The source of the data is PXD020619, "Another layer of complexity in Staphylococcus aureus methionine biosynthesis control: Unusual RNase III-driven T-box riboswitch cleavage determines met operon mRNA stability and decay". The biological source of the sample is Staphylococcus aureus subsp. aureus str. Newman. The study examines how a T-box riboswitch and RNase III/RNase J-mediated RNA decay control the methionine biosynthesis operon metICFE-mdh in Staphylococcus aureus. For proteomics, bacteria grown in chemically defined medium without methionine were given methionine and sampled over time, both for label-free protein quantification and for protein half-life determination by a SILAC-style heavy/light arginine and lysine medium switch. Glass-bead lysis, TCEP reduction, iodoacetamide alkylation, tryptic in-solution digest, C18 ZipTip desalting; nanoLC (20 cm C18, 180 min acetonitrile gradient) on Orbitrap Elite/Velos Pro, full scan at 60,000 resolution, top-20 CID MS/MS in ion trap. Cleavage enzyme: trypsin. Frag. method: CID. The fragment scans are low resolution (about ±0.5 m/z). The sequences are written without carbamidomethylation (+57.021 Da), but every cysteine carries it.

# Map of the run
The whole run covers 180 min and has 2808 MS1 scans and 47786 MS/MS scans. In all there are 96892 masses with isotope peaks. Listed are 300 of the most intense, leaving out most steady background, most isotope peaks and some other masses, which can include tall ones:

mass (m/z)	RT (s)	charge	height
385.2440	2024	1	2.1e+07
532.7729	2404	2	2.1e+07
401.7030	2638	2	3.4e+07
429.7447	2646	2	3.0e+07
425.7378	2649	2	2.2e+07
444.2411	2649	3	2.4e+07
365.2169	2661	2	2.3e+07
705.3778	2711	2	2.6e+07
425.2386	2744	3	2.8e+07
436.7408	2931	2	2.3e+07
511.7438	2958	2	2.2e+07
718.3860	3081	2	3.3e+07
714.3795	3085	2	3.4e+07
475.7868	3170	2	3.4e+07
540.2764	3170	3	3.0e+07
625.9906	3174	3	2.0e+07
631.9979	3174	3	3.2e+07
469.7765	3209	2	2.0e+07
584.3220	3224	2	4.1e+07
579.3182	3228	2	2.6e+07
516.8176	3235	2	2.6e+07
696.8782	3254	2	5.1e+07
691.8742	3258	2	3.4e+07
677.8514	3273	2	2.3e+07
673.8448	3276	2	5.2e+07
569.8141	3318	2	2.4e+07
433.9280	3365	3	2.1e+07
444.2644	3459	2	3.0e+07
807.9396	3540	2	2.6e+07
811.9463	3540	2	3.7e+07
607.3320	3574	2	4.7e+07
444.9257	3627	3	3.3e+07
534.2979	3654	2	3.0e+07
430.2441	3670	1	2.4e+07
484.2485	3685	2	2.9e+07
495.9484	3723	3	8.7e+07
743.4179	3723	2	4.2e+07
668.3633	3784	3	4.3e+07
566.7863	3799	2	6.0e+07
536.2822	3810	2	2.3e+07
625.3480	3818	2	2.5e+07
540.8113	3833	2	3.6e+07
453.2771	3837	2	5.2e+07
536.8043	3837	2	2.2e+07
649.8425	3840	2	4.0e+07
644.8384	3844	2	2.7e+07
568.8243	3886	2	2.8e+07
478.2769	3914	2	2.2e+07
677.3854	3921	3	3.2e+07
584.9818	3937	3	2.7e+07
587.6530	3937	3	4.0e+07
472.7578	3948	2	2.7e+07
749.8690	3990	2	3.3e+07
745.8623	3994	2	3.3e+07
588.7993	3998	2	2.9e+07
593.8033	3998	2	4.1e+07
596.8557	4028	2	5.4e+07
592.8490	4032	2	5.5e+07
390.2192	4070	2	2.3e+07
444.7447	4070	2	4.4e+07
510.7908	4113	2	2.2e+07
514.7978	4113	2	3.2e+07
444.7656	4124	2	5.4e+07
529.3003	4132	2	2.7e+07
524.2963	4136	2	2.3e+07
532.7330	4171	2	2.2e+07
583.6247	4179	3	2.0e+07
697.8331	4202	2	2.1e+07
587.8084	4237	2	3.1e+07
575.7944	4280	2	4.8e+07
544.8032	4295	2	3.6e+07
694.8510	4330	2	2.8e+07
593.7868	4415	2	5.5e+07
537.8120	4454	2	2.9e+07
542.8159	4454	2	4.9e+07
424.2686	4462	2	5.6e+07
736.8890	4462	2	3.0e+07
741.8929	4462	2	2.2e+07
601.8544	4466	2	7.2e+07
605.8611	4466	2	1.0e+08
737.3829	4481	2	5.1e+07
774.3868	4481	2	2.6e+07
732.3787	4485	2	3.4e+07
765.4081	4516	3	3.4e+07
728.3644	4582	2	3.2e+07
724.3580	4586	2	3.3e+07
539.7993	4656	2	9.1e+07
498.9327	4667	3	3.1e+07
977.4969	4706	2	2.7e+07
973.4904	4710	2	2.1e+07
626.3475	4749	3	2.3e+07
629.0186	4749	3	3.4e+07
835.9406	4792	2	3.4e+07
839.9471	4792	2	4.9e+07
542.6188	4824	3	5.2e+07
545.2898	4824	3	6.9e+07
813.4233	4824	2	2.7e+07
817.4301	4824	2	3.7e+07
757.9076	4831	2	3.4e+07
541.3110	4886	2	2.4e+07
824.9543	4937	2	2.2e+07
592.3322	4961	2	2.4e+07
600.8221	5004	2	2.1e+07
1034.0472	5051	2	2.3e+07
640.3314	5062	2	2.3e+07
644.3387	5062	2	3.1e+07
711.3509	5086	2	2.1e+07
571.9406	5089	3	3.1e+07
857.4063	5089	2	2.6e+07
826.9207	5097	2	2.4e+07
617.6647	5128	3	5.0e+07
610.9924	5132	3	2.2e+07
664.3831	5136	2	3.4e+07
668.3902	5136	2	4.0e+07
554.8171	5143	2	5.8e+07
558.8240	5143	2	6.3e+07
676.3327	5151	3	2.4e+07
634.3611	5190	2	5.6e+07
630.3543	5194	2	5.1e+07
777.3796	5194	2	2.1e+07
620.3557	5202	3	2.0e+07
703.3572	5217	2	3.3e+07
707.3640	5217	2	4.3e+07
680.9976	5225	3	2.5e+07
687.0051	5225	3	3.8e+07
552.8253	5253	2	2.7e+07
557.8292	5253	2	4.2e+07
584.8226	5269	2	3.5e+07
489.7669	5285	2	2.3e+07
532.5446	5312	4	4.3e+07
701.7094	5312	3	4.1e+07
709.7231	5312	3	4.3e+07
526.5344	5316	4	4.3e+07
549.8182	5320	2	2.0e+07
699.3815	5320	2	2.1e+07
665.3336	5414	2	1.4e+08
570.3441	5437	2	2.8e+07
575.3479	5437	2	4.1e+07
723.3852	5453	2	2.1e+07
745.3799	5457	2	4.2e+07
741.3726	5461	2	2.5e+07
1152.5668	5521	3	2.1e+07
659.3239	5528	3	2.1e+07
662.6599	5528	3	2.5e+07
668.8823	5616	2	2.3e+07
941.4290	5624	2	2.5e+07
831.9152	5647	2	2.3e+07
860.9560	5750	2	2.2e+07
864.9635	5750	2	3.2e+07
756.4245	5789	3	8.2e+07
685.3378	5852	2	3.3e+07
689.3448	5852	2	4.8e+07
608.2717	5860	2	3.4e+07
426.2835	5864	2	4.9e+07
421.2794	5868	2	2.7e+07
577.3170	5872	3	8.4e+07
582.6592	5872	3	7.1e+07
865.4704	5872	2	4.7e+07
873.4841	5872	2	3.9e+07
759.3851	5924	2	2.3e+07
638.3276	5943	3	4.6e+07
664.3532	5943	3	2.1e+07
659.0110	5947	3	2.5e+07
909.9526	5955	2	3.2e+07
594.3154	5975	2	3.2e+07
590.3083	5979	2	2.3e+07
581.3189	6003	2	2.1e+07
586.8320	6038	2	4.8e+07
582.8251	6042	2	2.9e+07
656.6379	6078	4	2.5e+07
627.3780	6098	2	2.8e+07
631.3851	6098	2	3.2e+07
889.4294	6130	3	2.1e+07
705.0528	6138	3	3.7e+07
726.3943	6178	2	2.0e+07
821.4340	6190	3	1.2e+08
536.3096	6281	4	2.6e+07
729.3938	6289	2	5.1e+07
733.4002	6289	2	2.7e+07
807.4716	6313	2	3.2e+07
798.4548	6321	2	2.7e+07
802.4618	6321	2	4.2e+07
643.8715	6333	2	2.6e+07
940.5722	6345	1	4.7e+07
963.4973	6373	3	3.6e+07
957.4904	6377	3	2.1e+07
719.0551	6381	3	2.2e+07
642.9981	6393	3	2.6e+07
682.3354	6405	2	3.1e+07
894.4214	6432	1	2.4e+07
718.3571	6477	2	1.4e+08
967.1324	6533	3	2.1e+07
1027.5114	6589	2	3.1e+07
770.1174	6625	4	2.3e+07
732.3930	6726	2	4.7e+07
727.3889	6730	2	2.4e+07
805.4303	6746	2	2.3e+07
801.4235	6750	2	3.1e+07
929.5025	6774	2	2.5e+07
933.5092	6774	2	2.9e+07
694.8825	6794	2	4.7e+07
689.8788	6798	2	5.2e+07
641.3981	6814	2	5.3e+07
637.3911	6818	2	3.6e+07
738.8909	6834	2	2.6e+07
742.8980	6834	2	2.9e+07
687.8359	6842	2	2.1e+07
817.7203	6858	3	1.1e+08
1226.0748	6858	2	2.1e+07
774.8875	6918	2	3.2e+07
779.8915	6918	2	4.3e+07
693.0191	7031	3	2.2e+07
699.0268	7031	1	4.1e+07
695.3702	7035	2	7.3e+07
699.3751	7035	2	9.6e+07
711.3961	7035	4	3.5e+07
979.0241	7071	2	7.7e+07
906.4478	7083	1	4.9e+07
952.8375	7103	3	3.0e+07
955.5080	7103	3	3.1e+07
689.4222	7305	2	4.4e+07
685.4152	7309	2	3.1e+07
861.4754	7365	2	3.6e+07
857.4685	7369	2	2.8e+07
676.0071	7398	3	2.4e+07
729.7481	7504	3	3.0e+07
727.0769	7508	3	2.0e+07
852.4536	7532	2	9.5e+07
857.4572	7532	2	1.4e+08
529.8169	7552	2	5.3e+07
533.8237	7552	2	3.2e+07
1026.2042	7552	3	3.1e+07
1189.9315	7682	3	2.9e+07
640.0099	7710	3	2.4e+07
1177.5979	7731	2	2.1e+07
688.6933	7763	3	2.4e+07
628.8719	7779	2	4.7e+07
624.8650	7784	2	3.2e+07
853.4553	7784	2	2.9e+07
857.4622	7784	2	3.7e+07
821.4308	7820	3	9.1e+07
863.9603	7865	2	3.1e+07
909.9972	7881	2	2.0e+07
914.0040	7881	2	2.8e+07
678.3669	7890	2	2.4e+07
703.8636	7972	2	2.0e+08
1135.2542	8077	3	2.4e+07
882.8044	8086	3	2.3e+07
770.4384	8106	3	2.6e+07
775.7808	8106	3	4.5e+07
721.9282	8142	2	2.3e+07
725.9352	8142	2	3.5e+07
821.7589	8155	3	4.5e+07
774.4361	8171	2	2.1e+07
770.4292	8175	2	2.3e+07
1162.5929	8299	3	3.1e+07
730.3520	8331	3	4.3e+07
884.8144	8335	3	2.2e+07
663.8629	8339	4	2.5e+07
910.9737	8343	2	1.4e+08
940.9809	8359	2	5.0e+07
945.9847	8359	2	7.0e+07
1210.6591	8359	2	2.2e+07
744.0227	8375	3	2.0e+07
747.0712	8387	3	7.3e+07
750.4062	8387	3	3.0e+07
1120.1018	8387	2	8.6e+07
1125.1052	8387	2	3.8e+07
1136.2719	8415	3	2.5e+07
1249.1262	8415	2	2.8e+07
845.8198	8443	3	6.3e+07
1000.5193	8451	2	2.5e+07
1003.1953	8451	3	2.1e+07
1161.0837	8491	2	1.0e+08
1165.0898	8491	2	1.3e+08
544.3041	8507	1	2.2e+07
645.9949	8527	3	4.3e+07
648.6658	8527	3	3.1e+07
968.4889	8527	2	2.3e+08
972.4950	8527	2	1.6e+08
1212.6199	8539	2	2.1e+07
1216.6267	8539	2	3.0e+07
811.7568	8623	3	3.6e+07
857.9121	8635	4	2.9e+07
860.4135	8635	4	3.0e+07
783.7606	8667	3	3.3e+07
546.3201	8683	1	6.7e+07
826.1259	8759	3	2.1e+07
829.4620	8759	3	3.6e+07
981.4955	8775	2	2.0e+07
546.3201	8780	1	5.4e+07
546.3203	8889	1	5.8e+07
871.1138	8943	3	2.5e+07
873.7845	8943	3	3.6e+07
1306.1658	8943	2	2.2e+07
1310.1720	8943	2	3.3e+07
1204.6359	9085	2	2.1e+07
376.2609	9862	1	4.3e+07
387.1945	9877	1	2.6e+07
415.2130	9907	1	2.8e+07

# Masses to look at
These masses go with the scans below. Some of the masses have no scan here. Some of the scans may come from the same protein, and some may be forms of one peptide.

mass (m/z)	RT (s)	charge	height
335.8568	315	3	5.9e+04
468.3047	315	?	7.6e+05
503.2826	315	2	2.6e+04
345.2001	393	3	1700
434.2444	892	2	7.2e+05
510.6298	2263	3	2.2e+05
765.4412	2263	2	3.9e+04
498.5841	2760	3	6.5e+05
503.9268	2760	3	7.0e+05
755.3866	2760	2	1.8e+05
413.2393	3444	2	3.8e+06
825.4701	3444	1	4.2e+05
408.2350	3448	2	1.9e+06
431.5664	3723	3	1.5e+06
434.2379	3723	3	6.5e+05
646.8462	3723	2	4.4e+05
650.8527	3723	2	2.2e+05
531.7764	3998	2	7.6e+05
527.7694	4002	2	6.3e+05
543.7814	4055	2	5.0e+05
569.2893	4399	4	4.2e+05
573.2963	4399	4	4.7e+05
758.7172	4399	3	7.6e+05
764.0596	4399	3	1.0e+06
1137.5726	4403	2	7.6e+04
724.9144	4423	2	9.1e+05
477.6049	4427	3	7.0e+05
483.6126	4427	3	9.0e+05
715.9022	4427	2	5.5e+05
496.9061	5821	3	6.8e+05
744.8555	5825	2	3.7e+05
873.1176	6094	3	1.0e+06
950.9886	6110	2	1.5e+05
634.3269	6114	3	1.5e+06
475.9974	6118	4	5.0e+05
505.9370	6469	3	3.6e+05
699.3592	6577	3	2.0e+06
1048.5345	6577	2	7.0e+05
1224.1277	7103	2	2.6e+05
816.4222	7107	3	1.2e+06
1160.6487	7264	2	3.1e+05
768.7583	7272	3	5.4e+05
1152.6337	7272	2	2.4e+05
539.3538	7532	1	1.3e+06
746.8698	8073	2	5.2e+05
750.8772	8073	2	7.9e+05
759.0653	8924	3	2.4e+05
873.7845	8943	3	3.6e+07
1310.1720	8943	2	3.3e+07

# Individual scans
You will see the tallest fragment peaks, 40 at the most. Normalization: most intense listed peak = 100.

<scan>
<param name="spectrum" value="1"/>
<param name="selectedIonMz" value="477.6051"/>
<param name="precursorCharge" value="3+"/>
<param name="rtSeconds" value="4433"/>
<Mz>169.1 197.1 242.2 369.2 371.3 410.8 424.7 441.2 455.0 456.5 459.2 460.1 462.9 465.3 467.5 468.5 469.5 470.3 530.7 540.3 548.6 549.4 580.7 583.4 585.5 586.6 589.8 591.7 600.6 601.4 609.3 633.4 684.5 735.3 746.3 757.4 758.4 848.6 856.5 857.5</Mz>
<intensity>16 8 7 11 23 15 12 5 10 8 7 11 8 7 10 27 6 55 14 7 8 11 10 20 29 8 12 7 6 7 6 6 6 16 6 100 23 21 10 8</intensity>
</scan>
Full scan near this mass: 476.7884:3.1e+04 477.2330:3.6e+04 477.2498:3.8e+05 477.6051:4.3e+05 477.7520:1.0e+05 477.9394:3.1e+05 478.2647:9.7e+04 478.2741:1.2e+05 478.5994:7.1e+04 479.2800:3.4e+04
Best candidate: SKFDEQIIVVPR
Posterior probability: 90%
Ion assignments:
371.3,y3
470.3,y4
583.4,y5
735.3,b6
424.7,b7²⁺
530.7,b9²⁺
580.7,b10²⁺
468.5,y8-H2O²⁺

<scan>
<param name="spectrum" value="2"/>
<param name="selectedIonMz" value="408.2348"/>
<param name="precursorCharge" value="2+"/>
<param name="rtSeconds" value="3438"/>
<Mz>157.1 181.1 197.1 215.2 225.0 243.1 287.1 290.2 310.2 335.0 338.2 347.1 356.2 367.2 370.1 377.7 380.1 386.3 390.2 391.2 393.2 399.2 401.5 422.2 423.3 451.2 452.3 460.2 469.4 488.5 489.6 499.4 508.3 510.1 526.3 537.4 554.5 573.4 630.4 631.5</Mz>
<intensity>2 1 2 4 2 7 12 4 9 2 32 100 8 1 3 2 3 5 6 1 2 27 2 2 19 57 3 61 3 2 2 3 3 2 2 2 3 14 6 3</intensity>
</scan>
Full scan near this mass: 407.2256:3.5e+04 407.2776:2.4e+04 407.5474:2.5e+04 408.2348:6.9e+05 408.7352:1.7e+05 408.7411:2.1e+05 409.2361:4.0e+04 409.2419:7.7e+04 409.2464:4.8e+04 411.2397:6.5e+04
Best candidate: unassigned

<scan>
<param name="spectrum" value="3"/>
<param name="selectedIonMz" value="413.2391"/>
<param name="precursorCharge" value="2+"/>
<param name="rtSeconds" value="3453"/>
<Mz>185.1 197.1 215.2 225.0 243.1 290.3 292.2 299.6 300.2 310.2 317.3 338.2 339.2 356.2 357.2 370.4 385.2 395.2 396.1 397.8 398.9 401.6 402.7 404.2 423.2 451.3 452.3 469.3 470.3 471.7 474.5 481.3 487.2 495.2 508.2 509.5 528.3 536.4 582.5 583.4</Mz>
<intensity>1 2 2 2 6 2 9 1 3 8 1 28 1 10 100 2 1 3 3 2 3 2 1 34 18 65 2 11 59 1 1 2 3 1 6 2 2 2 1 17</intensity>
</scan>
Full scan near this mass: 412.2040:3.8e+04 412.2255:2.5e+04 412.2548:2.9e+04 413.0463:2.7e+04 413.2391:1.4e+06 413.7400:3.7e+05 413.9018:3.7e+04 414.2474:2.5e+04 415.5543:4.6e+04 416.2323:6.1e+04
Best candidate: LELIGDR(+10.01)
Posterior probability: 95%
Ion assignments:
300.2,y2
357.2,y3
470.3,y4
583.4,y5
292.2,y5²⁺
243.1,b2
356.2,b3
469.3,b4
338.2,b3-H2O
451.3,b4-H2O
215.2,a2
404.2,precursor-H2O²⁺

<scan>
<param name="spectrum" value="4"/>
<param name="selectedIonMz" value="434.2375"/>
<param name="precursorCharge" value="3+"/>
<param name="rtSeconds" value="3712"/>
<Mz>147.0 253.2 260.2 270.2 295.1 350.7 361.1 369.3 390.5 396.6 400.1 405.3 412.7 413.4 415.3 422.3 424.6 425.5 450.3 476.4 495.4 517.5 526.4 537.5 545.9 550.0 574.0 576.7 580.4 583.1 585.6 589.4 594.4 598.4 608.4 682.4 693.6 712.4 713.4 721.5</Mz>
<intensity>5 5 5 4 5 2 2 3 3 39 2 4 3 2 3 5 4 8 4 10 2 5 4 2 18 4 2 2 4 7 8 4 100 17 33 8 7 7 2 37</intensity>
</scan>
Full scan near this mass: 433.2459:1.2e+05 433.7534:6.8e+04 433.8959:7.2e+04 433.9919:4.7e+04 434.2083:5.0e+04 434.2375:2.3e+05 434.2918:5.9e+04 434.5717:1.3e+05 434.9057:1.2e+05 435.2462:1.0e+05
Best candidate: LPNEEELAHLK(+8.01)
Posterior probability: 99%
Ion assignments:
405.3,y3
476.4,y4
589.4,y5
545.9,y9²⁺
594.4,y10²⁺
396.6,y10³⁺
712.4,b6
574.0,b10²⁺
713.4,b6+i

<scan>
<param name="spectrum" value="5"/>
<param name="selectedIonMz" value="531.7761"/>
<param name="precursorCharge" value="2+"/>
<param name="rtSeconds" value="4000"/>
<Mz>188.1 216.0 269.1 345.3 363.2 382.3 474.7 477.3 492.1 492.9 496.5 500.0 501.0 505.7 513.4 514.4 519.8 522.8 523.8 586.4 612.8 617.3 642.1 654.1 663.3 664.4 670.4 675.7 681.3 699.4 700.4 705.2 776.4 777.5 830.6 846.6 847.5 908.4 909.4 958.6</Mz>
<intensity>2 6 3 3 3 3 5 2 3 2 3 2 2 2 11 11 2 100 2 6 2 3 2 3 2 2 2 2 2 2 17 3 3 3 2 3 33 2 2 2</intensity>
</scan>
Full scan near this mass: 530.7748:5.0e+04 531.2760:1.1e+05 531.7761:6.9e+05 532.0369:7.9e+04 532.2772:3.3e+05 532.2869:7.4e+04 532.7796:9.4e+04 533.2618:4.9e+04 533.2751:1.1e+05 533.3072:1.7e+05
Best candidate: NTFNGFLNK(+8.01)
Posterior probability: 99%
Ion assignments:
269.1,y2
382.3,y3
586.4,y5
700.4,y6
847.5,y7
474.7,y8²⁺
216.0,b2
363.2,b3
477.3,b4
681.3,b6
908.4,b8
345.3,b3-H2O
663.3,b6-H2O
664.4,b6-NH3
776.4,b7-H2O
188.1,a2
522.8,precursor-H2O²⁺

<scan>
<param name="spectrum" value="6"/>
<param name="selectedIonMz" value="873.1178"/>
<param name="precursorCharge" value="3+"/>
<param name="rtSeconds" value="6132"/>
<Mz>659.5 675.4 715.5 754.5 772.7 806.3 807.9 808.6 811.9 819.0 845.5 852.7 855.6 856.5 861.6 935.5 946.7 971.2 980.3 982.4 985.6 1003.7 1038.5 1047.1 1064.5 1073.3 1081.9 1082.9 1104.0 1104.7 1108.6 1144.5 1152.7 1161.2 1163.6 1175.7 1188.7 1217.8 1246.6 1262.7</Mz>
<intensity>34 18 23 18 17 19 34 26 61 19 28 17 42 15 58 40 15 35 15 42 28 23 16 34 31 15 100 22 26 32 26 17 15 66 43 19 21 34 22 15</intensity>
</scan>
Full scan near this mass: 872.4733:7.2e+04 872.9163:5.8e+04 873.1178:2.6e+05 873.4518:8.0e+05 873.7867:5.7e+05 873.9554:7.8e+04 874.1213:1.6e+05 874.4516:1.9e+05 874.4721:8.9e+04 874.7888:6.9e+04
Best candidate: GFVVEVDGEKQQLNAGTSVWAAGVR
Posterior probability: 90%
Ion assignments:
659.5,y6
845.5,y8
946.7,y9
1003.7,y10
772.7,b14²⁺
807.9,b15²⁺
980.3,b19²⁺
1073.3,b20²⁺
1144.5,b22²⁺
971.2,b19-H2O²⁺
715.5,y14²⁺ or b13²⁺
1188.7,y12 or b11

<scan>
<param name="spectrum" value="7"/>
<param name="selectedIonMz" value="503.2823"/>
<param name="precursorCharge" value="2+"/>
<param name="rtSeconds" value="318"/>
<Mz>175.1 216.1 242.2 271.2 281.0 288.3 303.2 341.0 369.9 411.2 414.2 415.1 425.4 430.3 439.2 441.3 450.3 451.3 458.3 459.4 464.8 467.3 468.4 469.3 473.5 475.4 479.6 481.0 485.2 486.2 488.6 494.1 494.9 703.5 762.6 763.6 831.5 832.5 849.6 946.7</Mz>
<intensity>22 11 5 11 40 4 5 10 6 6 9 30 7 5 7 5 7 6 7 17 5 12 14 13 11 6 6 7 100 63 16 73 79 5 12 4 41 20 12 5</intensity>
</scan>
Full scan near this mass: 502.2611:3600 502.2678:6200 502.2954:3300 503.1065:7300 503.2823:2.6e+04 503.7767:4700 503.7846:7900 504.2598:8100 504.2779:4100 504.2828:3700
Best candidate: RSPQFSKR
Posterior probability: 98%
Ion assignments:
175.1,y1
303.2,y2
762.6,y6
849.6,y7
425.4,y7²⁺
341.0,b3
703.5,b6
831.5,b7
216.1,a2
441.3,a4
494.1,precursor-H2O²⁺
763.6,y6+i
832.5,b7+i

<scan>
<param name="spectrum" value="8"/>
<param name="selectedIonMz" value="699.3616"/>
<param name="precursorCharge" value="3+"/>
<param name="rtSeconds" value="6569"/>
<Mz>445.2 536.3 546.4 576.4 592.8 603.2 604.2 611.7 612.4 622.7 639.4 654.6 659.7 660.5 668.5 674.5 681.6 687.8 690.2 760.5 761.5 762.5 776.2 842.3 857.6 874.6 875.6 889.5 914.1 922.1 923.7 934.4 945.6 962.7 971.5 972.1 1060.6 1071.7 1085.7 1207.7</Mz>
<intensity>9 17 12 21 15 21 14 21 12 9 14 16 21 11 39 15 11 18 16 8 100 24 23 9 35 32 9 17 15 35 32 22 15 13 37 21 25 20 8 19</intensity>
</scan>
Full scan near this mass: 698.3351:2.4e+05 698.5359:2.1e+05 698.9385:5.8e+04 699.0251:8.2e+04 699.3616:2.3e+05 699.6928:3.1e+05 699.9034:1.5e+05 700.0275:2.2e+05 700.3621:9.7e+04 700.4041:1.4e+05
Best candidate: NK(+8.01)PEGQNIFDALSQYEVK(+8.01)
Posterior probability: 99%
Ion assignments:
546.4,y4
674.5,y5
761.5,y6
874.6,y7
945.6,y8
1060.6,y9
1207.7,y10
923.7,y16²⁺
889.5,b8
445.2,b8²⁺
576.4,b10²⁺
611.7,b11²⁺
668.5,b12²⁺
776.2,b14²⁺
857.6,b15²⁺
922.1,b16²⁺
971.5,b17²⁺
962.7,b17-H2O²⁺
762.5,y6+i
875.6,y7+i

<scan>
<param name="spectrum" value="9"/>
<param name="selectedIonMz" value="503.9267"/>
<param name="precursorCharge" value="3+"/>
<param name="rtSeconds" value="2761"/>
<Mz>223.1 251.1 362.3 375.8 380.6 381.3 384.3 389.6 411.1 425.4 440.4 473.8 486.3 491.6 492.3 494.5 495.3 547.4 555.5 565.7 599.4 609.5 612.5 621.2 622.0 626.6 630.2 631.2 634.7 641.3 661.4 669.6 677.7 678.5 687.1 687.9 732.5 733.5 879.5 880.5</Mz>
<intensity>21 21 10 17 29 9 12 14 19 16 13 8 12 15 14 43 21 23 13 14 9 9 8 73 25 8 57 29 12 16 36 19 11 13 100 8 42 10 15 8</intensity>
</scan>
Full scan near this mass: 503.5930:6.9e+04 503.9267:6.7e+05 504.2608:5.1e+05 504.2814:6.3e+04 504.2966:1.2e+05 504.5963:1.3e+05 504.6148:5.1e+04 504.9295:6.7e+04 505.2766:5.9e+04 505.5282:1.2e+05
Best candidate: HIEDK(+8.01)FANYAASK(+8.01)
Posterior probability: 99%
Ion assignments:
384.3,y4
547.4,y5
661.4,y6
732.5,y7
879.5,y8
440.4,y8²⁺
565.7,y10²⁺
630.2,y11²⁺
687.1,y12²⁺
251.1,b2
425.4,b7²⁺
599.4,b10²⁺
678.5,b12²⁺
362.3,b3-H2O
669.6,b12-H2O²⁺
733.5,y7+i
880.5,y8+i

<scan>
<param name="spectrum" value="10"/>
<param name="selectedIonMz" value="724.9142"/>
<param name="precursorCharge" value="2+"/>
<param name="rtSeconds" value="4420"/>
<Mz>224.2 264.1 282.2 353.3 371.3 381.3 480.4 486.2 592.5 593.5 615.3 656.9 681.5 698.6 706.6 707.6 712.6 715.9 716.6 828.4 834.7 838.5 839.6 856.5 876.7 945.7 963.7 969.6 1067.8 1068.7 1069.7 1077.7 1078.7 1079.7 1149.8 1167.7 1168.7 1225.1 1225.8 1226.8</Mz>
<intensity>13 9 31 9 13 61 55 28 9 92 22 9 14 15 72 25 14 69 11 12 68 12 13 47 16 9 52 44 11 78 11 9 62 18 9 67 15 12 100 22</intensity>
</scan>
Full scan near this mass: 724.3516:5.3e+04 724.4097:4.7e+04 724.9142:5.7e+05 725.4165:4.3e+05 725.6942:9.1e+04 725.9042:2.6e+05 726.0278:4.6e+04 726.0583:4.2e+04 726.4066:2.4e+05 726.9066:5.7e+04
Best candidate: SK(+8.01)FDEQIIVVPR(+10.01)
Posterior probability: 99%
Ion assignments:
282.2,y2
381.3,y3
480.4,y4
593.5,y5
706.6,y6
834.7,y7
963.7,y8
1078.7,y9
1225.8,y10
681.5,y11²⁺
224.2,b2
371.3,b3
486.2,b4
615.3,b5
856.5,b7
969.6,b8
1068.7,b9
1167.7,b10
945.7,y8-H2O
353.3,b3-H2O
838.5,b7-H2O
1149.8,b10-H2O
715.9,precursor-H2O²⁺
707.6,y6+i
1069.7,b9+i
1079.7,y9+i
1168.7,b10+i
1226.8,y10+i

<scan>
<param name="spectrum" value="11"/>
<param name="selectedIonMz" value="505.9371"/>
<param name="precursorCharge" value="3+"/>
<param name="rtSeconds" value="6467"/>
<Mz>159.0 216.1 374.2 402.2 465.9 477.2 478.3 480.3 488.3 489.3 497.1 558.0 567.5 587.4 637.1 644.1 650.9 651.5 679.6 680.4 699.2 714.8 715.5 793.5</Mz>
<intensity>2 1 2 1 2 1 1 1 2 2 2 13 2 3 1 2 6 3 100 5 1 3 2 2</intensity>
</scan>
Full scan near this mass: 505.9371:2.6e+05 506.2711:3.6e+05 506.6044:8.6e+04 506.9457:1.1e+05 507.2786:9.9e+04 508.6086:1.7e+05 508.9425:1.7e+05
Best candidate: SAGWIAHILEQYK
Posterior probability: 99%
Ion assignments:
558.0,y9²⁺
650.9,y10²⁺
679.6,y11²⁺
714.8,y12²⁺

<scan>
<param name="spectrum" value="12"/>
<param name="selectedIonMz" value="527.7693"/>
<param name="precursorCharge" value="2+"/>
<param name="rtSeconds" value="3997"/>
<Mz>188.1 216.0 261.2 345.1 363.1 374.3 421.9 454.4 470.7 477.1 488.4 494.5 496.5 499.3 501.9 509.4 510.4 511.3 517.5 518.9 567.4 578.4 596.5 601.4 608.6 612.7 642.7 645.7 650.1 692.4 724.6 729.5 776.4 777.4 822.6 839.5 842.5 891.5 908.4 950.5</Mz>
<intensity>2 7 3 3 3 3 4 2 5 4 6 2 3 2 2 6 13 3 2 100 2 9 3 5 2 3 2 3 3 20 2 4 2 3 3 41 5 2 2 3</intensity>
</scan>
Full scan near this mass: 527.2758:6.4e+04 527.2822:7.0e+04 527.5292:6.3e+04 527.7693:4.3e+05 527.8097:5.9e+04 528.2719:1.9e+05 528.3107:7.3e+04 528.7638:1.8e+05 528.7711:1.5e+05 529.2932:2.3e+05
Relative to scan 5, this peptide measures about 8.01 Da lighter. Shared peaks include scan 5's b2, b3, b4 and b8. Moved by the same mass: that scan's y2 to 261.2, y3 to 374.3, y5 to 578.4, y6 to 692.4, y7 to 839.5.
Best candidate: NTFNGFLNK
Posterior probability: 99%
Ion assignments:
261.2,y2
374.3,y3
578.4,y5
692.4,y6
839.5,y7
470.7,y8²⁺
216.0,b2
363.1,b3
477.1,b4
908.4,b8
345.1,b3-H2O
776.4,b7-H2O
777.4,b7-NH3
188.1,a2
518.9,precursor-H2O²⁺

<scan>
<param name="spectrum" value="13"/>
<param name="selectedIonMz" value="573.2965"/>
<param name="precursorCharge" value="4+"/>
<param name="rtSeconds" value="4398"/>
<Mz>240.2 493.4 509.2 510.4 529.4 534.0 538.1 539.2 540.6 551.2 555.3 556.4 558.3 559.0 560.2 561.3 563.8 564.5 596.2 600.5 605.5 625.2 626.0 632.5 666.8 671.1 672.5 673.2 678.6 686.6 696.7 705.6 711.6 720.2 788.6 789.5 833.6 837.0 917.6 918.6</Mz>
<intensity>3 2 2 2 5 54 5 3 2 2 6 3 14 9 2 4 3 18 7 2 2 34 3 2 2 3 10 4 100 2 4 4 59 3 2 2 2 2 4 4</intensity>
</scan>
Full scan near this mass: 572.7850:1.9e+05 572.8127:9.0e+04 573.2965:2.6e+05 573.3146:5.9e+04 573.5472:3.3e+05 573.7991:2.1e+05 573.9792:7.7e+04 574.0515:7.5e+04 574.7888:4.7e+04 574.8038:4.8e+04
Best candidate: GTVCSLGSHDGVGMVFGK(+8.01)PIAGK(+8.01)
Posterior probability: 99%
Ion assignments:
696.7,y14²⁺
510.4,y15³⁺
837.0,y17²⁺
558.3,y17³⁺
596.2,y18³⁺
625.2,y19³⁺
678.6,y20³⁺
711.6,y21³⁺
672.5,y20-H2O³⁺
240.2,b3-H2O

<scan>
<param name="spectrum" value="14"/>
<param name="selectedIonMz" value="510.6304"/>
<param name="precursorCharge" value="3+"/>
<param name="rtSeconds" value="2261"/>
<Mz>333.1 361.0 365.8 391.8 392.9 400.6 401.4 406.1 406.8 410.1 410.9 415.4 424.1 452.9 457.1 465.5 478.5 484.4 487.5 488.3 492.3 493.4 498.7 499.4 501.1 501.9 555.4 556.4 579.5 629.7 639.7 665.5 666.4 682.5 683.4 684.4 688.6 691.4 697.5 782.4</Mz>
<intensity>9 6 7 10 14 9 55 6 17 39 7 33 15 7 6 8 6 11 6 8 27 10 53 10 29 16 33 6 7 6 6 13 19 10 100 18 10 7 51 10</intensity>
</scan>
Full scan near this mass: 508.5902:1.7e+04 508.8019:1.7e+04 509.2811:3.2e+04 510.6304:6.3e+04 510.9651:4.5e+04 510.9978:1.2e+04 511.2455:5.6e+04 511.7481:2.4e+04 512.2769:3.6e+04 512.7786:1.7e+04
Best candidate: K(+8.01)DK(+8.01)VNFVQAEVTK(+8.01)
Posterior probability: 99%
Ion assignments:
484.4,y4
555.4,y5
683.4,y6
782.4,y7
391.8,y7²⁺
697.5,y12²⁺
487.5,b4
488.3,b8²⁺
392.9,b10³⁺
365.8,b6-H2O²⁺
415.4,b7-H2O²⁺
579.5,b10-H2O²⁺
465.5,y8²⁺ or y12³⁺
688.6,b12²⁺ or y12-H2O²⁺
556.4,y5+i
684.4,y6+i

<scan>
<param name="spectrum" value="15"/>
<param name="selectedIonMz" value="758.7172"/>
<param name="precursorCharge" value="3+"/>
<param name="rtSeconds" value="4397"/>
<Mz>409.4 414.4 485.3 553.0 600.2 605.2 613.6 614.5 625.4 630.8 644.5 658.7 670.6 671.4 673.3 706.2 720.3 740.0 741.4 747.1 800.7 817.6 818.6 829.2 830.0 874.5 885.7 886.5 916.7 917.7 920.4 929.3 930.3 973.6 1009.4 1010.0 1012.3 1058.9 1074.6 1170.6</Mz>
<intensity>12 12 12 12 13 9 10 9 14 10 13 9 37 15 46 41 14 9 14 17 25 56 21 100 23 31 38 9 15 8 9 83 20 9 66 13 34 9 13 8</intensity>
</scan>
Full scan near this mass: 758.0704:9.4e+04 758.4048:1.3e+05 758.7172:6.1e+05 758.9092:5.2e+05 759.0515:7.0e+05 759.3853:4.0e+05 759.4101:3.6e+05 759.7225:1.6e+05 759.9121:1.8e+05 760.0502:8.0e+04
Against scan 13, the neutral mass is about 16.03 Da lighter. Shifted by that mass, divided by the ion's charge: that scan's y17²⁺ to 829.2, y20³⁺ to 673.3, y21³⁺ to 706.2.
Best candidate: GTVCSLGSHDGVGMVFGKPIAGK
Posterior probability: 99%
Ion assignments:
485.3,y5
613.6,y6
670.6,y7
817.6,y8
409.4,y8²⁺
916.7,y9
553.0,y11²⁺
829.2,y17²⁺
885.7,y18²⁺
929.3,y19²⁺
1009.4,y20²⁺
673.3,y20³⁺
1058.9,y21²⁺
706.2,y21³⁺
740.0,y22³⁺
1170.6,b12
800.7,y16²⁺ or y8-NH3
818.6,y8+i
917.7,y9+i

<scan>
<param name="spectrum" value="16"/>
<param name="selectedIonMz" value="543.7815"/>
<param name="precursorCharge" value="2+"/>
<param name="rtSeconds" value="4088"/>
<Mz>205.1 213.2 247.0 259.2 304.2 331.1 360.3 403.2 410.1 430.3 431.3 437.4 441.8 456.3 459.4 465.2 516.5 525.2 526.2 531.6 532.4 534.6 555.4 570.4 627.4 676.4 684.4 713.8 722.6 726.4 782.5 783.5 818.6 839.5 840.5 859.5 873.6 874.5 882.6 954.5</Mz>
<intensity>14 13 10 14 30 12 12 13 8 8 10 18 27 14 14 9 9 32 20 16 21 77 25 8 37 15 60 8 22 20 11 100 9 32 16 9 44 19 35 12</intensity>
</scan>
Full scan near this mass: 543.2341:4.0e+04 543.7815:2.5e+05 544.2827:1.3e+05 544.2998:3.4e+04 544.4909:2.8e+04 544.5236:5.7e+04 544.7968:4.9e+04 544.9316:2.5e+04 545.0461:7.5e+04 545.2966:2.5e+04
Best candidate: GFVVEVDGEK(+8.01)
Posterior probability: 99%
Ion assignments:
456.3,y4
555.4,y5
684.4,y6
783.5,y7
882.6,y8
441.8,y8²⁺
205.1,b2
304.2,b3
403.2,b4
532.4,b5
534.6,precursor-H2O²⁺

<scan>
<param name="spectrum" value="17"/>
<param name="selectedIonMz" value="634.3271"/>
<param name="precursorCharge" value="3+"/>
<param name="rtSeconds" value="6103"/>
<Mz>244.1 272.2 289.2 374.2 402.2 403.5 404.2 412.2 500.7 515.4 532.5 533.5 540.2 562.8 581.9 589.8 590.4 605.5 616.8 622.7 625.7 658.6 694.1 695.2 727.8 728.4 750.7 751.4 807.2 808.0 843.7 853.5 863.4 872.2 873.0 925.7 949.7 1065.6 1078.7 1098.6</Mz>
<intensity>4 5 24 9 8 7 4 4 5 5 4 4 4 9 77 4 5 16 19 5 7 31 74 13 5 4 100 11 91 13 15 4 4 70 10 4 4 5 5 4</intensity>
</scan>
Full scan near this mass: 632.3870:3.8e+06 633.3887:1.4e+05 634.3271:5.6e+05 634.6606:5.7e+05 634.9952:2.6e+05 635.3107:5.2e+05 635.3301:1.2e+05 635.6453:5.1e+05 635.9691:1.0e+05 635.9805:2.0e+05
Against scan 11, this peptide measures about 385.17 Da heavier. Shifted by that mass, divided by the ion's charge: that scan's y9²⁺ to 750.7 (y12²⁺ here), y10²⁺ to 843.7 (y13²⁺ here), y11²⁺ to 872.2 (y14²⁺ here).
Best candidate: SAGWIAHILEQYKDNR
Posterior probability: 99%
Ion assignments:
289.2,y2
532.5,y4
412.2,y6²⁺
1065.6,y8
533.5,y8²⁺
589.8,y9²⁺
658.6,y10²⁺
694.1,y11²⁺
750.7,y12²⁺
843.7,y13²⁺
562.8,y13³⁺
872.2,y14²⁺
581.9,y14³⁺
605.5,y15³⁺
402.2,b4
515.4,b5
949.7,b9
1078.7,b10
807.2,b14²⁺
272.2,y2-NH3
374.2,a4

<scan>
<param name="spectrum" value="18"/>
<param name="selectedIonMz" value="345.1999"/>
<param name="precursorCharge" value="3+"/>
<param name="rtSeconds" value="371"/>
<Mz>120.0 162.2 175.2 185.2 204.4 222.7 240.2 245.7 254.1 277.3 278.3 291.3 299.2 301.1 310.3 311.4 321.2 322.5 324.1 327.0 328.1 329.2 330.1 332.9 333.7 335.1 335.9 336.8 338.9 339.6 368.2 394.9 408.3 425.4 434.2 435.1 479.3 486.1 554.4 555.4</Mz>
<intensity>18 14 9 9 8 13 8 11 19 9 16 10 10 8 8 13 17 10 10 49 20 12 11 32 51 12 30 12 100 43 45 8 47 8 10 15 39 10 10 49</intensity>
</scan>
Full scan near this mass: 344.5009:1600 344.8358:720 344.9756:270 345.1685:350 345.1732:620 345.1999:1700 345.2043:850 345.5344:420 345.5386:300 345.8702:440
Best candidate: R(+10.01)SPQFSK(+8.01)R(+10.01)
Posterior probability: 95%
Ion assignments:
185.2,y1
321.2,y2
408.3,y3
555.4,y4
278.3,y4²⁺
254.1,b2
479.3,b4
240.2,b4²⁺
339.6,precursor-H2O³⁺
120.0,immonium F

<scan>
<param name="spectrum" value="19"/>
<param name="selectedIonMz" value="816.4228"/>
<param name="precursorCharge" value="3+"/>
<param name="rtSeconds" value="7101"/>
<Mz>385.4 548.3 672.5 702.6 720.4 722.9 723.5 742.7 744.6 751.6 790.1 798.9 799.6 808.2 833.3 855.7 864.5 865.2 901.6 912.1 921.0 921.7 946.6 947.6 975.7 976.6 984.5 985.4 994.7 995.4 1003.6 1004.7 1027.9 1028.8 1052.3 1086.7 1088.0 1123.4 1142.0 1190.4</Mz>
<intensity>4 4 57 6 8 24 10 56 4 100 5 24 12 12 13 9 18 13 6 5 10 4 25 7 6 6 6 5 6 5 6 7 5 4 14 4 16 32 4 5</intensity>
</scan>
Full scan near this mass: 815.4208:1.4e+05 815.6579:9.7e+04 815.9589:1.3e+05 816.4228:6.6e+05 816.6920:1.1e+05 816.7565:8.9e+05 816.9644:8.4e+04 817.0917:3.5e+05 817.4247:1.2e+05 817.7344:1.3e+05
Best candidate: AMAADFLILGTPNYHGSYSGILK(+8.01)
Posterior probability: 99%
Ion assignments:
672.5,y12²⁺
722.9,y13²⁺
751.6,y14²⁺
808.2,y15²⁺
864.5,y16²⁺
921.0,y17²⁺
994.7,y18²⁺
1052.3,y19²⁺
1088.0,y20²⁺
1123.4,y21²⁺
720.4,b7
833.3,b8
946.6,b9
1003.6,b10
742.7,y14-H2O²⁺
855.7,y16-H2O²⁺
912.1,y17-H2O²⁺
1086.7,b11-H2O
947.6,b9+i

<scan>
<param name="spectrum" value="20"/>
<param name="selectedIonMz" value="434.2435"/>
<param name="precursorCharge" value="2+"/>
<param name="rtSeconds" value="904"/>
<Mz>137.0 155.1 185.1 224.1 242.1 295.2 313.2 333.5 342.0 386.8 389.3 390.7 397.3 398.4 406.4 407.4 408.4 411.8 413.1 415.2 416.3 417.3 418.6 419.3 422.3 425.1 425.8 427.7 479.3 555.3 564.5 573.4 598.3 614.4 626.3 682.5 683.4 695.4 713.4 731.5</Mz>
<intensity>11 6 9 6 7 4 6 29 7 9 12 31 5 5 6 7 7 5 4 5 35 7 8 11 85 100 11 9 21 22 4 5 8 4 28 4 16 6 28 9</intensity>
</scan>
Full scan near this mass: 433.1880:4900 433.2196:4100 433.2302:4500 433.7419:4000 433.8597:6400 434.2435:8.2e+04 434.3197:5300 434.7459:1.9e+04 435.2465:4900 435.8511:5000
Compared with scan 18, the neutral mass is about 166.11 Da lighter. The peaks in common include that scan's b4. Moved by the same mass: that scan's y2 to 155.1 (y1 here), y3 to 242.1 (y2 here), y4 to 389.3 (y3 here).
Best candidate: R(+10.01)SPQFSK(+8.01)
Posterior probability: 98%
Ion assignments:
155.1,y1
242.1,y2
389.3,y3
614.4,y5
479.3,b4
626.3,b5
713.4,b6
683.4,y6-H2O
695.4,b6-H2O
598.3,a5
425.1,precursor-H2O²⁺

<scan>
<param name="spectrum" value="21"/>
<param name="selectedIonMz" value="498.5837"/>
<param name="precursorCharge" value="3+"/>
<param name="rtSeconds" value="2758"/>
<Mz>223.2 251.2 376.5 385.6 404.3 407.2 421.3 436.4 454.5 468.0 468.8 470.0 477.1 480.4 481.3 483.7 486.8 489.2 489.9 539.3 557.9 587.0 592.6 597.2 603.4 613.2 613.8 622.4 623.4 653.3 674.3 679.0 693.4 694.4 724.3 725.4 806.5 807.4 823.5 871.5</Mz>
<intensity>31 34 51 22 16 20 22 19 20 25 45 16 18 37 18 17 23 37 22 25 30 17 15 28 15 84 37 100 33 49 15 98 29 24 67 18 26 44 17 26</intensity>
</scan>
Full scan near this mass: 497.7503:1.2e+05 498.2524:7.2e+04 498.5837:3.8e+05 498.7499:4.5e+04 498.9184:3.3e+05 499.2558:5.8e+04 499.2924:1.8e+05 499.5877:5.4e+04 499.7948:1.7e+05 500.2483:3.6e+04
Compared with scan 9, the neutral mass is about 16.03 Da lighter. Recurring here: that scan's b2. Moved by the same mass, divided by the ion's charge: scan 9's y10²⁺ to 557.9, y11²⁺ to 622.4, y12²⁺ to 679.0.
Best candidate: HIEDKFANYAASK
Posterior probability: 99%
Ion assignments:
539.3,y5
653.3,y6
724.3,y7
871.5,y8
436.4,y8²⁺
557.9,y10²⁺
622.4,y11²⁺
679.0,y12²⁺
251.2,b2
421.3,b7²⁺
674.3,b12²⁺
223.2,a2
725.4,y7+i

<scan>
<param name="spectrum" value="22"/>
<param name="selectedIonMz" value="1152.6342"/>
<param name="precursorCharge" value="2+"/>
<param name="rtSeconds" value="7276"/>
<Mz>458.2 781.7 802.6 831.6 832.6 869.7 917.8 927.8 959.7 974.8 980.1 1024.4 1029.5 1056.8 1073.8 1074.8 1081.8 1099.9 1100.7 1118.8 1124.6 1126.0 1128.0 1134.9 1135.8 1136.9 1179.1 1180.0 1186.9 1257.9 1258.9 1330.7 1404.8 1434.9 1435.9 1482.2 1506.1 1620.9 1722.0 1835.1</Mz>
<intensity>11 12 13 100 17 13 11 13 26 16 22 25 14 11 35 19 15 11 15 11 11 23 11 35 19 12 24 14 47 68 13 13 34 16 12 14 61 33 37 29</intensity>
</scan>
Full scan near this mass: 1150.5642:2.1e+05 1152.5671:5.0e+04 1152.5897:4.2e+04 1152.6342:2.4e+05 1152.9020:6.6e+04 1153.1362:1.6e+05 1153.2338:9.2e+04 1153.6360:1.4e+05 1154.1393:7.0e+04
Best candidate: GAEVILTDTFALNKPAQGLFAK
Posterior probability: 99%
Ion assignments:
831.6,y8
959.7,y9
1073.8,y10
1186.9,y11
1257.9,y12
1404.8,y13
1506.1,y14
1620.9,y15
1722.0,y16
1835.1,y17
974.8,y18²⁺
1024.4,y19²⁺
1124.6,y21²⁺
1118.8,b11
1100.7,b11-H2O
832.6,y8+i
1074.8,y10+i
1258.9,y12+i

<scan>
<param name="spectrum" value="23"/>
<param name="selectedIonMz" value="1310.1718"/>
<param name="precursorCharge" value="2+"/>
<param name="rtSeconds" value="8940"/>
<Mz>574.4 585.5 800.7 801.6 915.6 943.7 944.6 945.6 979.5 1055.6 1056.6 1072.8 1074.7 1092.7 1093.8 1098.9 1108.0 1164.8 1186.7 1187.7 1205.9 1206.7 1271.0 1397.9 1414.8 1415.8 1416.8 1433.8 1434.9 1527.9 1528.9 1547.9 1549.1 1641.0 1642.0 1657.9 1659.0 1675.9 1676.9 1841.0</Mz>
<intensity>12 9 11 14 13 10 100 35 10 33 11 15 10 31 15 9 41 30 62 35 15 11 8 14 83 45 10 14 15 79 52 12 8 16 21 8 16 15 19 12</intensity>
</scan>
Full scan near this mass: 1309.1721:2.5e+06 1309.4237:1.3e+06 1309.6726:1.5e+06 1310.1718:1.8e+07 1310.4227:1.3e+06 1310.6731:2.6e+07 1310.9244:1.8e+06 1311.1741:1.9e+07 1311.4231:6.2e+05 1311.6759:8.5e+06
Best candidate: EYLPFESLILDLNQPFDVTETK(+8.01)
Posterior probability: 90%
Ion assignments:
585.5,y5
944.6,y8
1072.8,y9
1186.7,y10
1414.8,y12
1527.9,y13
1641.0,y14
1841.0,y16
1108.0,y19²⁺
979.5,b8
1092.7,b9
1205.9,b10
1433.8,b12
1547.9,b13
1675.9,b14
1055.6,y9-NH3
1098.9,y19-H2O²⁺
1074.7,b9-H2O
1657.9,b14-H2O
1659.0,b14-NH3
945.6,y8+i
1056.6,y9-NH3+i
1093.8,b9+i
1187.7,y10+i
1415.8,y12+i
1434.9,b12+i
1528.9,y13+i
1549.1,b13+i
1676.9,b14+i

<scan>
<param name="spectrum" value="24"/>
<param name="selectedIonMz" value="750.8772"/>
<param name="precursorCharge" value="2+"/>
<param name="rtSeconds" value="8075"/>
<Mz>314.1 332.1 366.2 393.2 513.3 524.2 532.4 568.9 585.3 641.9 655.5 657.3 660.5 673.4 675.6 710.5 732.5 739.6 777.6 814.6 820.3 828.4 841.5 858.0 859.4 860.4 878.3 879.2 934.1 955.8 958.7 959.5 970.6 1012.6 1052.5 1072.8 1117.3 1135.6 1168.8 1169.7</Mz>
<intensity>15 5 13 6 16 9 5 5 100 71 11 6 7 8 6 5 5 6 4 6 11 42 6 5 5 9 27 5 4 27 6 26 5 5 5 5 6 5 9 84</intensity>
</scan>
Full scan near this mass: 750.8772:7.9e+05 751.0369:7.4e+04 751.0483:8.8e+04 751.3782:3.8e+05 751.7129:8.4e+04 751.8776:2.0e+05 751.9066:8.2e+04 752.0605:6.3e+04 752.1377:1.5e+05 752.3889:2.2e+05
Best candidate: MSLPLMWEFPGGK(+8.01)
Posterior probability: 99%
Ion assignments:
366.2,y4
513.3,y5
828.4,y7
959.5,y8
1169.7,y10
585.3,y10²⁺
641.9,y11²⁺
332.1,b3
673.4,b6
859.4,b7
1135.6,b9
314.1,b3-H2O
524.2,b5-H2O
655.5,b6-H2O
841.5,b7-H2O
970.6,b8-H2O

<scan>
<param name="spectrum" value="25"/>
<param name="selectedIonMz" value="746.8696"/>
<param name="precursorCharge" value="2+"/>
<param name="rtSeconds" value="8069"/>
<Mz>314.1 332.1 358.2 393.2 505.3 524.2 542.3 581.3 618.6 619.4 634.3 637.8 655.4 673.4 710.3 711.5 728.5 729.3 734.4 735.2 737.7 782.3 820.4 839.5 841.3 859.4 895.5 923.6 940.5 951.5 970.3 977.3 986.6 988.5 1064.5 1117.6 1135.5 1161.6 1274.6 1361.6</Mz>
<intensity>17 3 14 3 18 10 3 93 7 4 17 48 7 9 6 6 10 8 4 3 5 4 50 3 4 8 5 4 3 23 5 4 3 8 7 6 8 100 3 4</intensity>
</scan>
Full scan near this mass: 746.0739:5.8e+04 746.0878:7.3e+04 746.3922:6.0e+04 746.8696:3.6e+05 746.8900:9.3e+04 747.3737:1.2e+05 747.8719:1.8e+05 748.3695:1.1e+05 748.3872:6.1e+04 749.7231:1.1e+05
Against scan 24, this peptide measures about 8.02 Da lighter. The peaks in common include that scan's b3, b6, b7 and b9. Shifted by that mass: scan 24's y4 to 358.2, y5 to 505.3, y7 to 820.4, y8 to 951.5, y10 to 1161.6.
Best candidate: MSLPLMWEFPGGK
Posterior probability: 99%
Ion assignments:
358.2,y4
505.3,y5
634.3,y6
820.4,y7
951.5,y8
1064.5,y9
1161.6,y10
581.3,y10²⁺
1274.6,y11
637.8,y11²⁺
1361.6,y12
332.1,b3
542.3,b5
673.4,b6
859.4,b7
988.5,b8
1135.5,b9
314.1,b3-H2O
524.2,b5-H2O
655.4,b6-H2O
970.3,b8-H2O
1117.6,b9-H2O

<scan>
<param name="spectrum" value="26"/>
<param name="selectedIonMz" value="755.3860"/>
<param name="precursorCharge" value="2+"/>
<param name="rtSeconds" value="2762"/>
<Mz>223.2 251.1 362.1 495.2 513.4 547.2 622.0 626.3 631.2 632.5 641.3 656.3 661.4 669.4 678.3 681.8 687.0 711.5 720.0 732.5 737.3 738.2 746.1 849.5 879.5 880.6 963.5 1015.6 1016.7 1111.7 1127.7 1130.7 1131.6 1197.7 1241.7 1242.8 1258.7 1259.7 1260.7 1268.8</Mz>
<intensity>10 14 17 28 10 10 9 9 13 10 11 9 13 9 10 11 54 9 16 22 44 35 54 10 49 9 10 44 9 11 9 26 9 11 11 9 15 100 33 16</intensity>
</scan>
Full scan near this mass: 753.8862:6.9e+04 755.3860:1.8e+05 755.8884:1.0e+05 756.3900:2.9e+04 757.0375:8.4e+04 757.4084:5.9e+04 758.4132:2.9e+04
The same neutral mass as scan 9, at another charge and at about the same time. The peaks in common include scan 9's b2, y6, y7, y8 and y12²⁺.
Best candidate: HIEDK(+8.01)FANYAASK(+8.01)
Posterior probability: 99%
Ion assignments:
661.4,y6
732.5,y7
879.5,y8
1015.6,y9
1130.7,y10
1259.7,y11
687.0,y12²⁺
251.1,b2
495.2,b4
849.5,b7
963.5,b8
1197.7,b10
1268.8,b11
1241.7,y11-H2O
223.2,a2
746.1,precursor-H2O²⁺
880.6,y8+i
1016.7,y9+i
1131.6,y10+i
1242.8,y11-H2O+i
1260.7,y11+i

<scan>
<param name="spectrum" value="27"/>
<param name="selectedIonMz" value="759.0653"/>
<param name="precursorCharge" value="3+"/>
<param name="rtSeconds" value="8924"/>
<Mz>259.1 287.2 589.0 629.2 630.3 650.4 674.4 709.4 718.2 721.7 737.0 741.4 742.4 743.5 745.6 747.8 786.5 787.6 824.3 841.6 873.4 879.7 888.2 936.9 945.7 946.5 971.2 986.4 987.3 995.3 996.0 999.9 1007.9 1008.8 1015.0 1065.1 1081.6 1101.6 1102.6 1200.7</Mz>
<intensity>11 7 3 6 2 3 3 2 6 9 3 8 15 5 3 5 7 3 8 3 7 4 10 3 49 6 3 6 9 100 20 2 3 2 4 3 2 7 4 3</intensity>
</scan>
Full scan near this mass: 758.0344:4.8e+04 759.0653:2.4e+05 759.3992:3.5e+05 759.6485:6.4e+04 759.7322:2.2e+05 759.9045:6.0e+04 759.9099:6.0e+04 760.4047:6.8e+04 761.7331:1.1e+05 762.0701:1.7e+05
Best candidate: (+26.02)-LFVDQIVSFVNNSPYEHLK
Posterior probability: 75%
Ion assignments:
786.5,y6
873.4,y7
987.3,y8
1101.6,y9
1200.7,y10
674.4,y11²⁺
718.2,y12²⁺
888.2,y15²⁺
945.7,y16²⁺
995.3,y17²⁺
287.2,b2
629.2,b5
742.4,b6
841.6,b7
745.6,b13²⁺
1065.1,b18²⁺
259.1,a2
630.3,b5+i
743.5,b6+i
787.6,y6+i
1102.6,y9+i

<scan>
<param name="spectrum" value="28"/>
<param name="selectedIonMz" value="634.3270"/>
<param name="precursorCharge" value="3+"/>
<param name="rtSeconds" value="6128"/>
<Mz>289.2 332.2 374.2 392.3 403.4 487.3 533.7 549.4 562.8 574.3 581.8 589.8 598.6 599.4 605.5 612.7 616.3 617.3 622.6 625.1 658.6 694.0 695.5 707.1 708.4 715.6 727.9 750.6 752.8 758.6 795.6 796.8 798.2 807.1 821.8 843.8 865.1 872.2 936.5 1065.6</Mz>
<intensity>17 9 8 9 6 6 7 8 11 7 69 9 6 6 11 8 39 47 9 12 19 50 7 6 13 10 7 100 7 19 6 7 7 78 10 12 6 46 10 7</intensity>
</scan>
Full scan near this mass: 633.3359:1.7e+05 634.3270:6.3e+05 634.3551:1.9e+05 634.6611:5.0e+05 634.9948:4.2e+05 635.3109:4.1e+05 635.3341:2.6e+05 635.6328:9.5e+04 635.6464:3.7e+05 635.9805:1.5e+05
The same precursor as scan 17 and at about the same time. Recurring here: that scan's y10²⁺, y11²⁺, y12²⁺, y13²⁺, y13³⁺, y14²⁺, y14³⁺ and y15³⁺.
Best candidate: SAGWIAHILEQYKDNR
Posterior probability: 99%
Ion assignments:
289.2,y2
1065.6,y8
533.7,y8²⁺
589.8,y9²⁺
658.6,y10²⁺
694.0,y11²⁺
750.6,y12²⁺
843.8,y13²⁺
562.8,y13³⁺
872.2,y14²⁺
581.8,y14³⁺
605.5,y15³⁺
807.1,b14²⁺
374.2,a4
487.3,a5

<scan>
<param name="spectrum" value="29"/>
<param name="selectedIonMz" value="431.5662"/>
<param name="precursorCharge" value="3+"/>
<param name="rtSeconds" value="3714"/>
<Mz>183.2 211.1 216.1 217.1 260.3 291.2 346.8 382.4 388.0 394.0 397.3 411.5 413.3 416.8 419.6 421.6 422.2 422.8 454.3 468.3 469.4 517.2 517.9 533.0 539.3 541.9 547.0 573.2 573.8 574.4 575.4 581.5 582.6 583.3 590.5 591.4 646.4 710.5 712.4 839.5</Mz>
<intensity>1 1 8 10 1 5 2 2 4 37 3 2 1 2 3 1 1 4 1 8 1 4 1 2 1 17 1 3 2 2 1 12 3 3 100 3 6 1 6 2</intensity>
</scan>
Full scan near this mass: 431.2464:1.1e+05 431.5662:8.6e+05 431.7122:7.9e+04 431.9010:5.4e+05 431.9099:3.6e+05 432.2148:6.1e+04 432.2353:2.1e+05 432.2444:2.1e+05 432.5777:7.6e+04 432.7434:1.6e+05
Against scan 4, the neutral mass is about 8.01 Da lighter. Shared peaks include scan 4's b6. Shifted by that mass, divided by the ion's charge: that scan's y3 to 397.3, y4 to 468.3, y9²⁺ to 541.9, y10²⁺ to 590.5, y10³⁺ to 394.0.
Best candidate: LPNEEELAHLK
Posterior probability: 99%
Ion assignments:
397.3,y3
468.3,y4
291.2,y5²⁺
710.5,y6
839.5,y7
541.9,y9²⁺
590.5,y10²⁺
394.0,y10³⁺
583.3,b5
712.4,b6
517.2,b9²⁺
346.8,y6-H2O²⁺
581.5,y5 or y10-H2O²⁺
469.4,y4+i

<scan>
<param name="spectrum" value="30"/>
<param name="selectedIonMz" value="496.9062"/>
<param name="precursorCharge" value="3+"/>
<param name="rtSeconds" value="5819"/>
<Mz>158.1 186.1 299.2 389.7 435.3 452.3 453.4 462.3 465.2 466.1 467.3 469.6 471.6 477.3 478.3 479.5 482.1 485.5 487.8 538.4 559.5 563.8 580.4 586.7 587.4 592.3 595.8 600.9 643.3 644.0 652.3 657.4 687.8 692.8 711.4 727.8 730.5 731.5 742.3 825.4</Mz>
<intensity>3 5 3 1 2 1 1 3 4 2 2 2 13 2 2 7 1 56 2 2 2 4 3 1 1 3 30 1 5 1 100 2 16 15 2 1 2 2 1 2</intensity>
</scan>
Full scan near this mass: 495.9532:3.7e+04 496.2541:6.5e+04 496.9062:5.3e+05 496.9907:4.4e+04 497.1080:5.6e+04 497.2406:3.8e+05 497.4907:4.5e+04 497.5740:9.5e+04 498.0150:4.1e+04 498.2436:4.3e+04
Best candidate: NALDHLNMDYFK(+8.01)
Posterior probability: 99%
Ion assignments:
465.2,y3
580.4,y4
711.4,y5
825.4,y6
595.8,y9²⁺
652.3,y10²⁺
687.8,y11²⁺
186.1,b2
299.2,b3
158.1,a2

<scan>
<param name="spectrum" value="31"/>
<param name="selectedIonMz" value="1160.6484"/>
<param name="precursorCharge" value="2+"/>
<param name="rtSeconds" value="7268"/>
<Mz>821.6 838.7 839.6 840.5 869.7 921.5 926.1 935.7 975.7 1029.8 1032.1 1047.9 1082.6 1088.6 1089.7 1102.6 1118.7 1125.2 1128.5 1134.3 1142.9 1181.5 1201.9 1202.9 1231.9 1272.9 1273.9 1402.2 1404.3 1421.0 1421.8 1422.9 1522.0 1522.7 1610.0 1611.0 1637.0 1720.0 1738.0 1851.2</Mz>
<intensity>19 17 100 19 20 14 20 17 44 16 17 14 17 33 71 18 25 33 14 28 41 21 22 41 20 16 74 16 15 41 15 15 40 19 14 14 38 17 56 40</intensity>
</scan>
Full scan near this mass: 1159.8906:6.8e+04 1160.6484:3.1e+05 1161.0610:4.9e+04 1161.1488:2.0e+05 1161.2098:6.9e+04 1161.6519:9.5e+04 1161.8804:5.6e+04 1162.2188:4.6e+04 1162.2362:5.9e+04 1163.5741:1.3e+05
Compared with scan 22, this peptide measures about 16.03 Da heavier. Recurring here: that scan's b11. Moved by the same mass: that scan's y9 to 975.7, y10 to 1089.7, y11 to 1202.9, y12 to 1273.9, y13 to 1421.0.
Best candidate: GAEVILTDTFALNK(+8.01)PAQGLFAK(+8.01)
Posterior probability: 99%
Ion assignments:
839.6,y8
975.7,y9
1089.7,y10
1202.9,y11
1273.9,y12
1421.0,y13
1522.0,y14
1637.0,y15
1738.0,y16
869.7,y16²⁺
1851.2,y17
926.1,y17²⁺
1032.1,y19²⁺
1118.7,b11
1231.9,b12
821.6,y8-H2O
1720.0,y16-H2O
840.5,y8+i
1421.8,y13+i

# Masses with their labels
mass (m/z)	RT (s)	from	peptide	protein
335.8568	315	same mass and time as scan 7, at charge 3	RSPQFSKR	rpsI
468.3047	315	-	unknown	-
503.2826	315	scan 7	RSPQFSKR	rpsI
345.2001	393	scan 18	R(+10.01)SPQFSK(+8.01)R(+10.01)	rpsI
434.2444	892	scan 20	R(+10.01)SPQFSK(+8.01)	rpsI
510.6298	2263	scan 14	K(+8.01)DK(+8.01)VNFVQAEVTK(+8.01)	SAV0941
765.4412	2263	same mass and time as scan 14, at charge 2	K(+8.01)DK(+8.01)VNFVQAEVTK(+8.01)	SAV0941
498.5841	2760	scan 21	HIEDKFANYAASK	SAV0941
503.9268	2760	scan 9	HIEDK(+8.01)FANYAASK(+8.01)	SAV0941
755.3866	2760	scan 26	HIEDK(+8.01)FANYAASK(+8.01)	SAV0941
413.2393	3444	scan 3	LELIGDR(+10.01)	Uncharacterized protein (A0AA40JPW3)
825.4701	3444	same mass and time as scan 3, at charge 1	LELIGDR(+10.01)	Uncharacterized protein (A0AA40JPW3)
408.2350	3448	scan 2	unknown	-
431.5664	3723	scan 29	LPNEEELAHLK	citZ
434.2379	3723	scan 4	LPNEEELAHLK(+8.01)	citZ
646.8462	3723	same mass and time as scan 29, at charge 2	LPNEEELAHLK	citZ
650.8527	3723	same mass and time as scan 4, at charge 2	LPNEEELAHLK(+8.01)	citZ
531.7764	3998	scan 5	NTFNGFLNK(+8.01)	MutT/nudix family protein (A0A0H3KGZ4)
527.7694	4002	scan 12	NTFNGFLNK	MutT/nudix family protein (A0A0H3KGZ4)
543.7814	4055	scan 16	GFVVEVDGEK(+8.01)	SAV0941
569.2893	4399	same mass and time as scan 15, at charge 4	GTVCSLGSHDGVGMVFGKPIAGK	SAV0941
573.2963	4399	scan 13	GTVCSLGSHDGVGMVFGK(+8.01)PIAGK(+8.01)	SAV0941
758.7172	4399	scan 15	GTVCSLGSHDGVGMVFGKPIAGK	SAV0941
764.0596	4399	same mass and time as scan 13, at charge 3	GTVCSLGSHDGVGMVFGK(+8.01)PIAGK(+8.01)	SAV0941
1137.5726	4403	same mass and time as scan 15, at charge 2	GTVCSLGSHDGVGMVFGKPIAGK	SAV0941
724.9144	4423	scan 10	SK(+8.01)FDEQIIVVPR(+10.01)	MutT/nudix family protein (A0A0H3KGZ4)
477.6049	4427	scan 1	SKFDEQIIVVPR	MutT/nudix family protein (A0A0H3KGZ4)
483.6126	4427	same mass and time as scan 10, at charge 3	SK(+8.01)FDEQIIVVPR(+10.01)	MutT/nudix family protein (A0A0H3KGZ4)
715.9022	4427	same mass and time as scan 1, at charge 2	SKFDEQIIVVPR	MutT/nudix family protein (A0A0H3KGZ4)
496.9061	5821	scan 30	NALDHLNMDYFK(+8.01)	azo1
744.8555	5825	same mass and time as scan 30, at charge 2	NALDHLNMDYFK(+8.01)	azo1
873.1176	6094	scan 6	GFVVEVDGEKQQLNAGTSVWAAGVR	SAV0941
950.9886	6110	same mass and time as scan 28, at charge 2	SAGWIAHILEQYKDNR	citZ
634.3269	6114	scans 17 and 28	SAGWIAHILEQYKDNR	citZ
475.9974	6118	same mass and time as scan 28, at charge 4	SAGWIAHILEQYKDNR	citZ
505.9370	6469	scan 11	SAGWIAHILEQYK	citZ
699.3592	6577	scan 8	NK(+8.01)PEGQNIFDALSQYEVK(+8.01)	MutT/nudix family protein (A0A0H3KGZ4)
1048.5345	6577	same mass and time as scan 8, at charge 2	NK(+8.01)PEGQNIFDALSQYEVK(+8.01)	MutT/nudix family protein (A0A0H3KGZ4)
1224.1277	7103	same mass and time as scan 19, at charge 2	AMAADFLILGTPNYHGSYSGILK(+8.01)	azo1
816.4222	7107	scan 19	AMAADFLILGTPNYHGSYSGILK(+8.01)	azo1
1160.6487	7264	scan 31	GAEVILTDTFALNK(+8.01)PAQGLFAK(+8.01)	Acetyltransferase, GNAT family protein (A0A0H3KGF0)
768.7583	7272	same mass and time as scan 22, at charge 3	GAEVILTDTFALNKPAQGLFAK	Acetyltransferase, GNAT family protein (A0A0H3KGF0)
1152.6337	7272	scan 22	GAEVILTDTFALNKPAQGLFAK	Acetyltransferase, GNAT family protein (A0A0H3KGF0)
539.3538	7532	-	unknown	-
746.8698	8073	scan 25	MSLPLMWEFPGGK	8-oxo-dGTP diphosphatase (A0A0H3KAH9)
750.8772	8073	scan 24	MSLPLMWEFPGGK(+8.01)	8-oxo-dGTP diphosphatase (A0A0H3KAH9)
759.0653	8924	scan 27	(+26.02)-LFVDQIVSFVNNSPYEHLK (uncertain)	azo1, if the peptide is right
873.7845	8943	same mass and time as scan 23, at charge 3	EYLPFESLILDLNQPFDVTETK(+8.01)	rpsI
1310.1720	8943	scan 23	EYLPFESLILDLNQPFDVTETK(+8.01)	rpsI

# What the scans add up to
- Scans 1, 5, 8, 10 and 12: 3 peptides of MutT/nudix family protein (NWMN_1571, A0A0H3KGZ4). These scans cover residues 2-13 and 22-48 of its 202 residues.
- Scans 4, 11, 17, 28 and 29: 3 peptides of Citrate synthase (citZ, A0A0H3K8Z0). These scans cover residues 54-64 and 335-350 of its 373 residues.
- Scans 6, 9, 13, 14, 15, 16, 21 and 26: 5 peptides of Type II NADH:quinone oxidoreductase (SAV0941, Q99VE0). These scans cover residues 73-85, 140-152, 242-266 and 351-373 of its 402 residues.
- Scans 7, 18, 20 and 23: 3 peptides of Small ribosomal subunit protein uS9 (rpsI, A6QJ59). These scans cover residues 37-58 and 123-130 of its 130 residues.
- Scans 19 and 30: 2 peptides of FMN-dependent NADPH-azoreductase (azo1, Q50H63). These scans cover residues 70-104 of its 188 residues. Scan 27 may belong here too.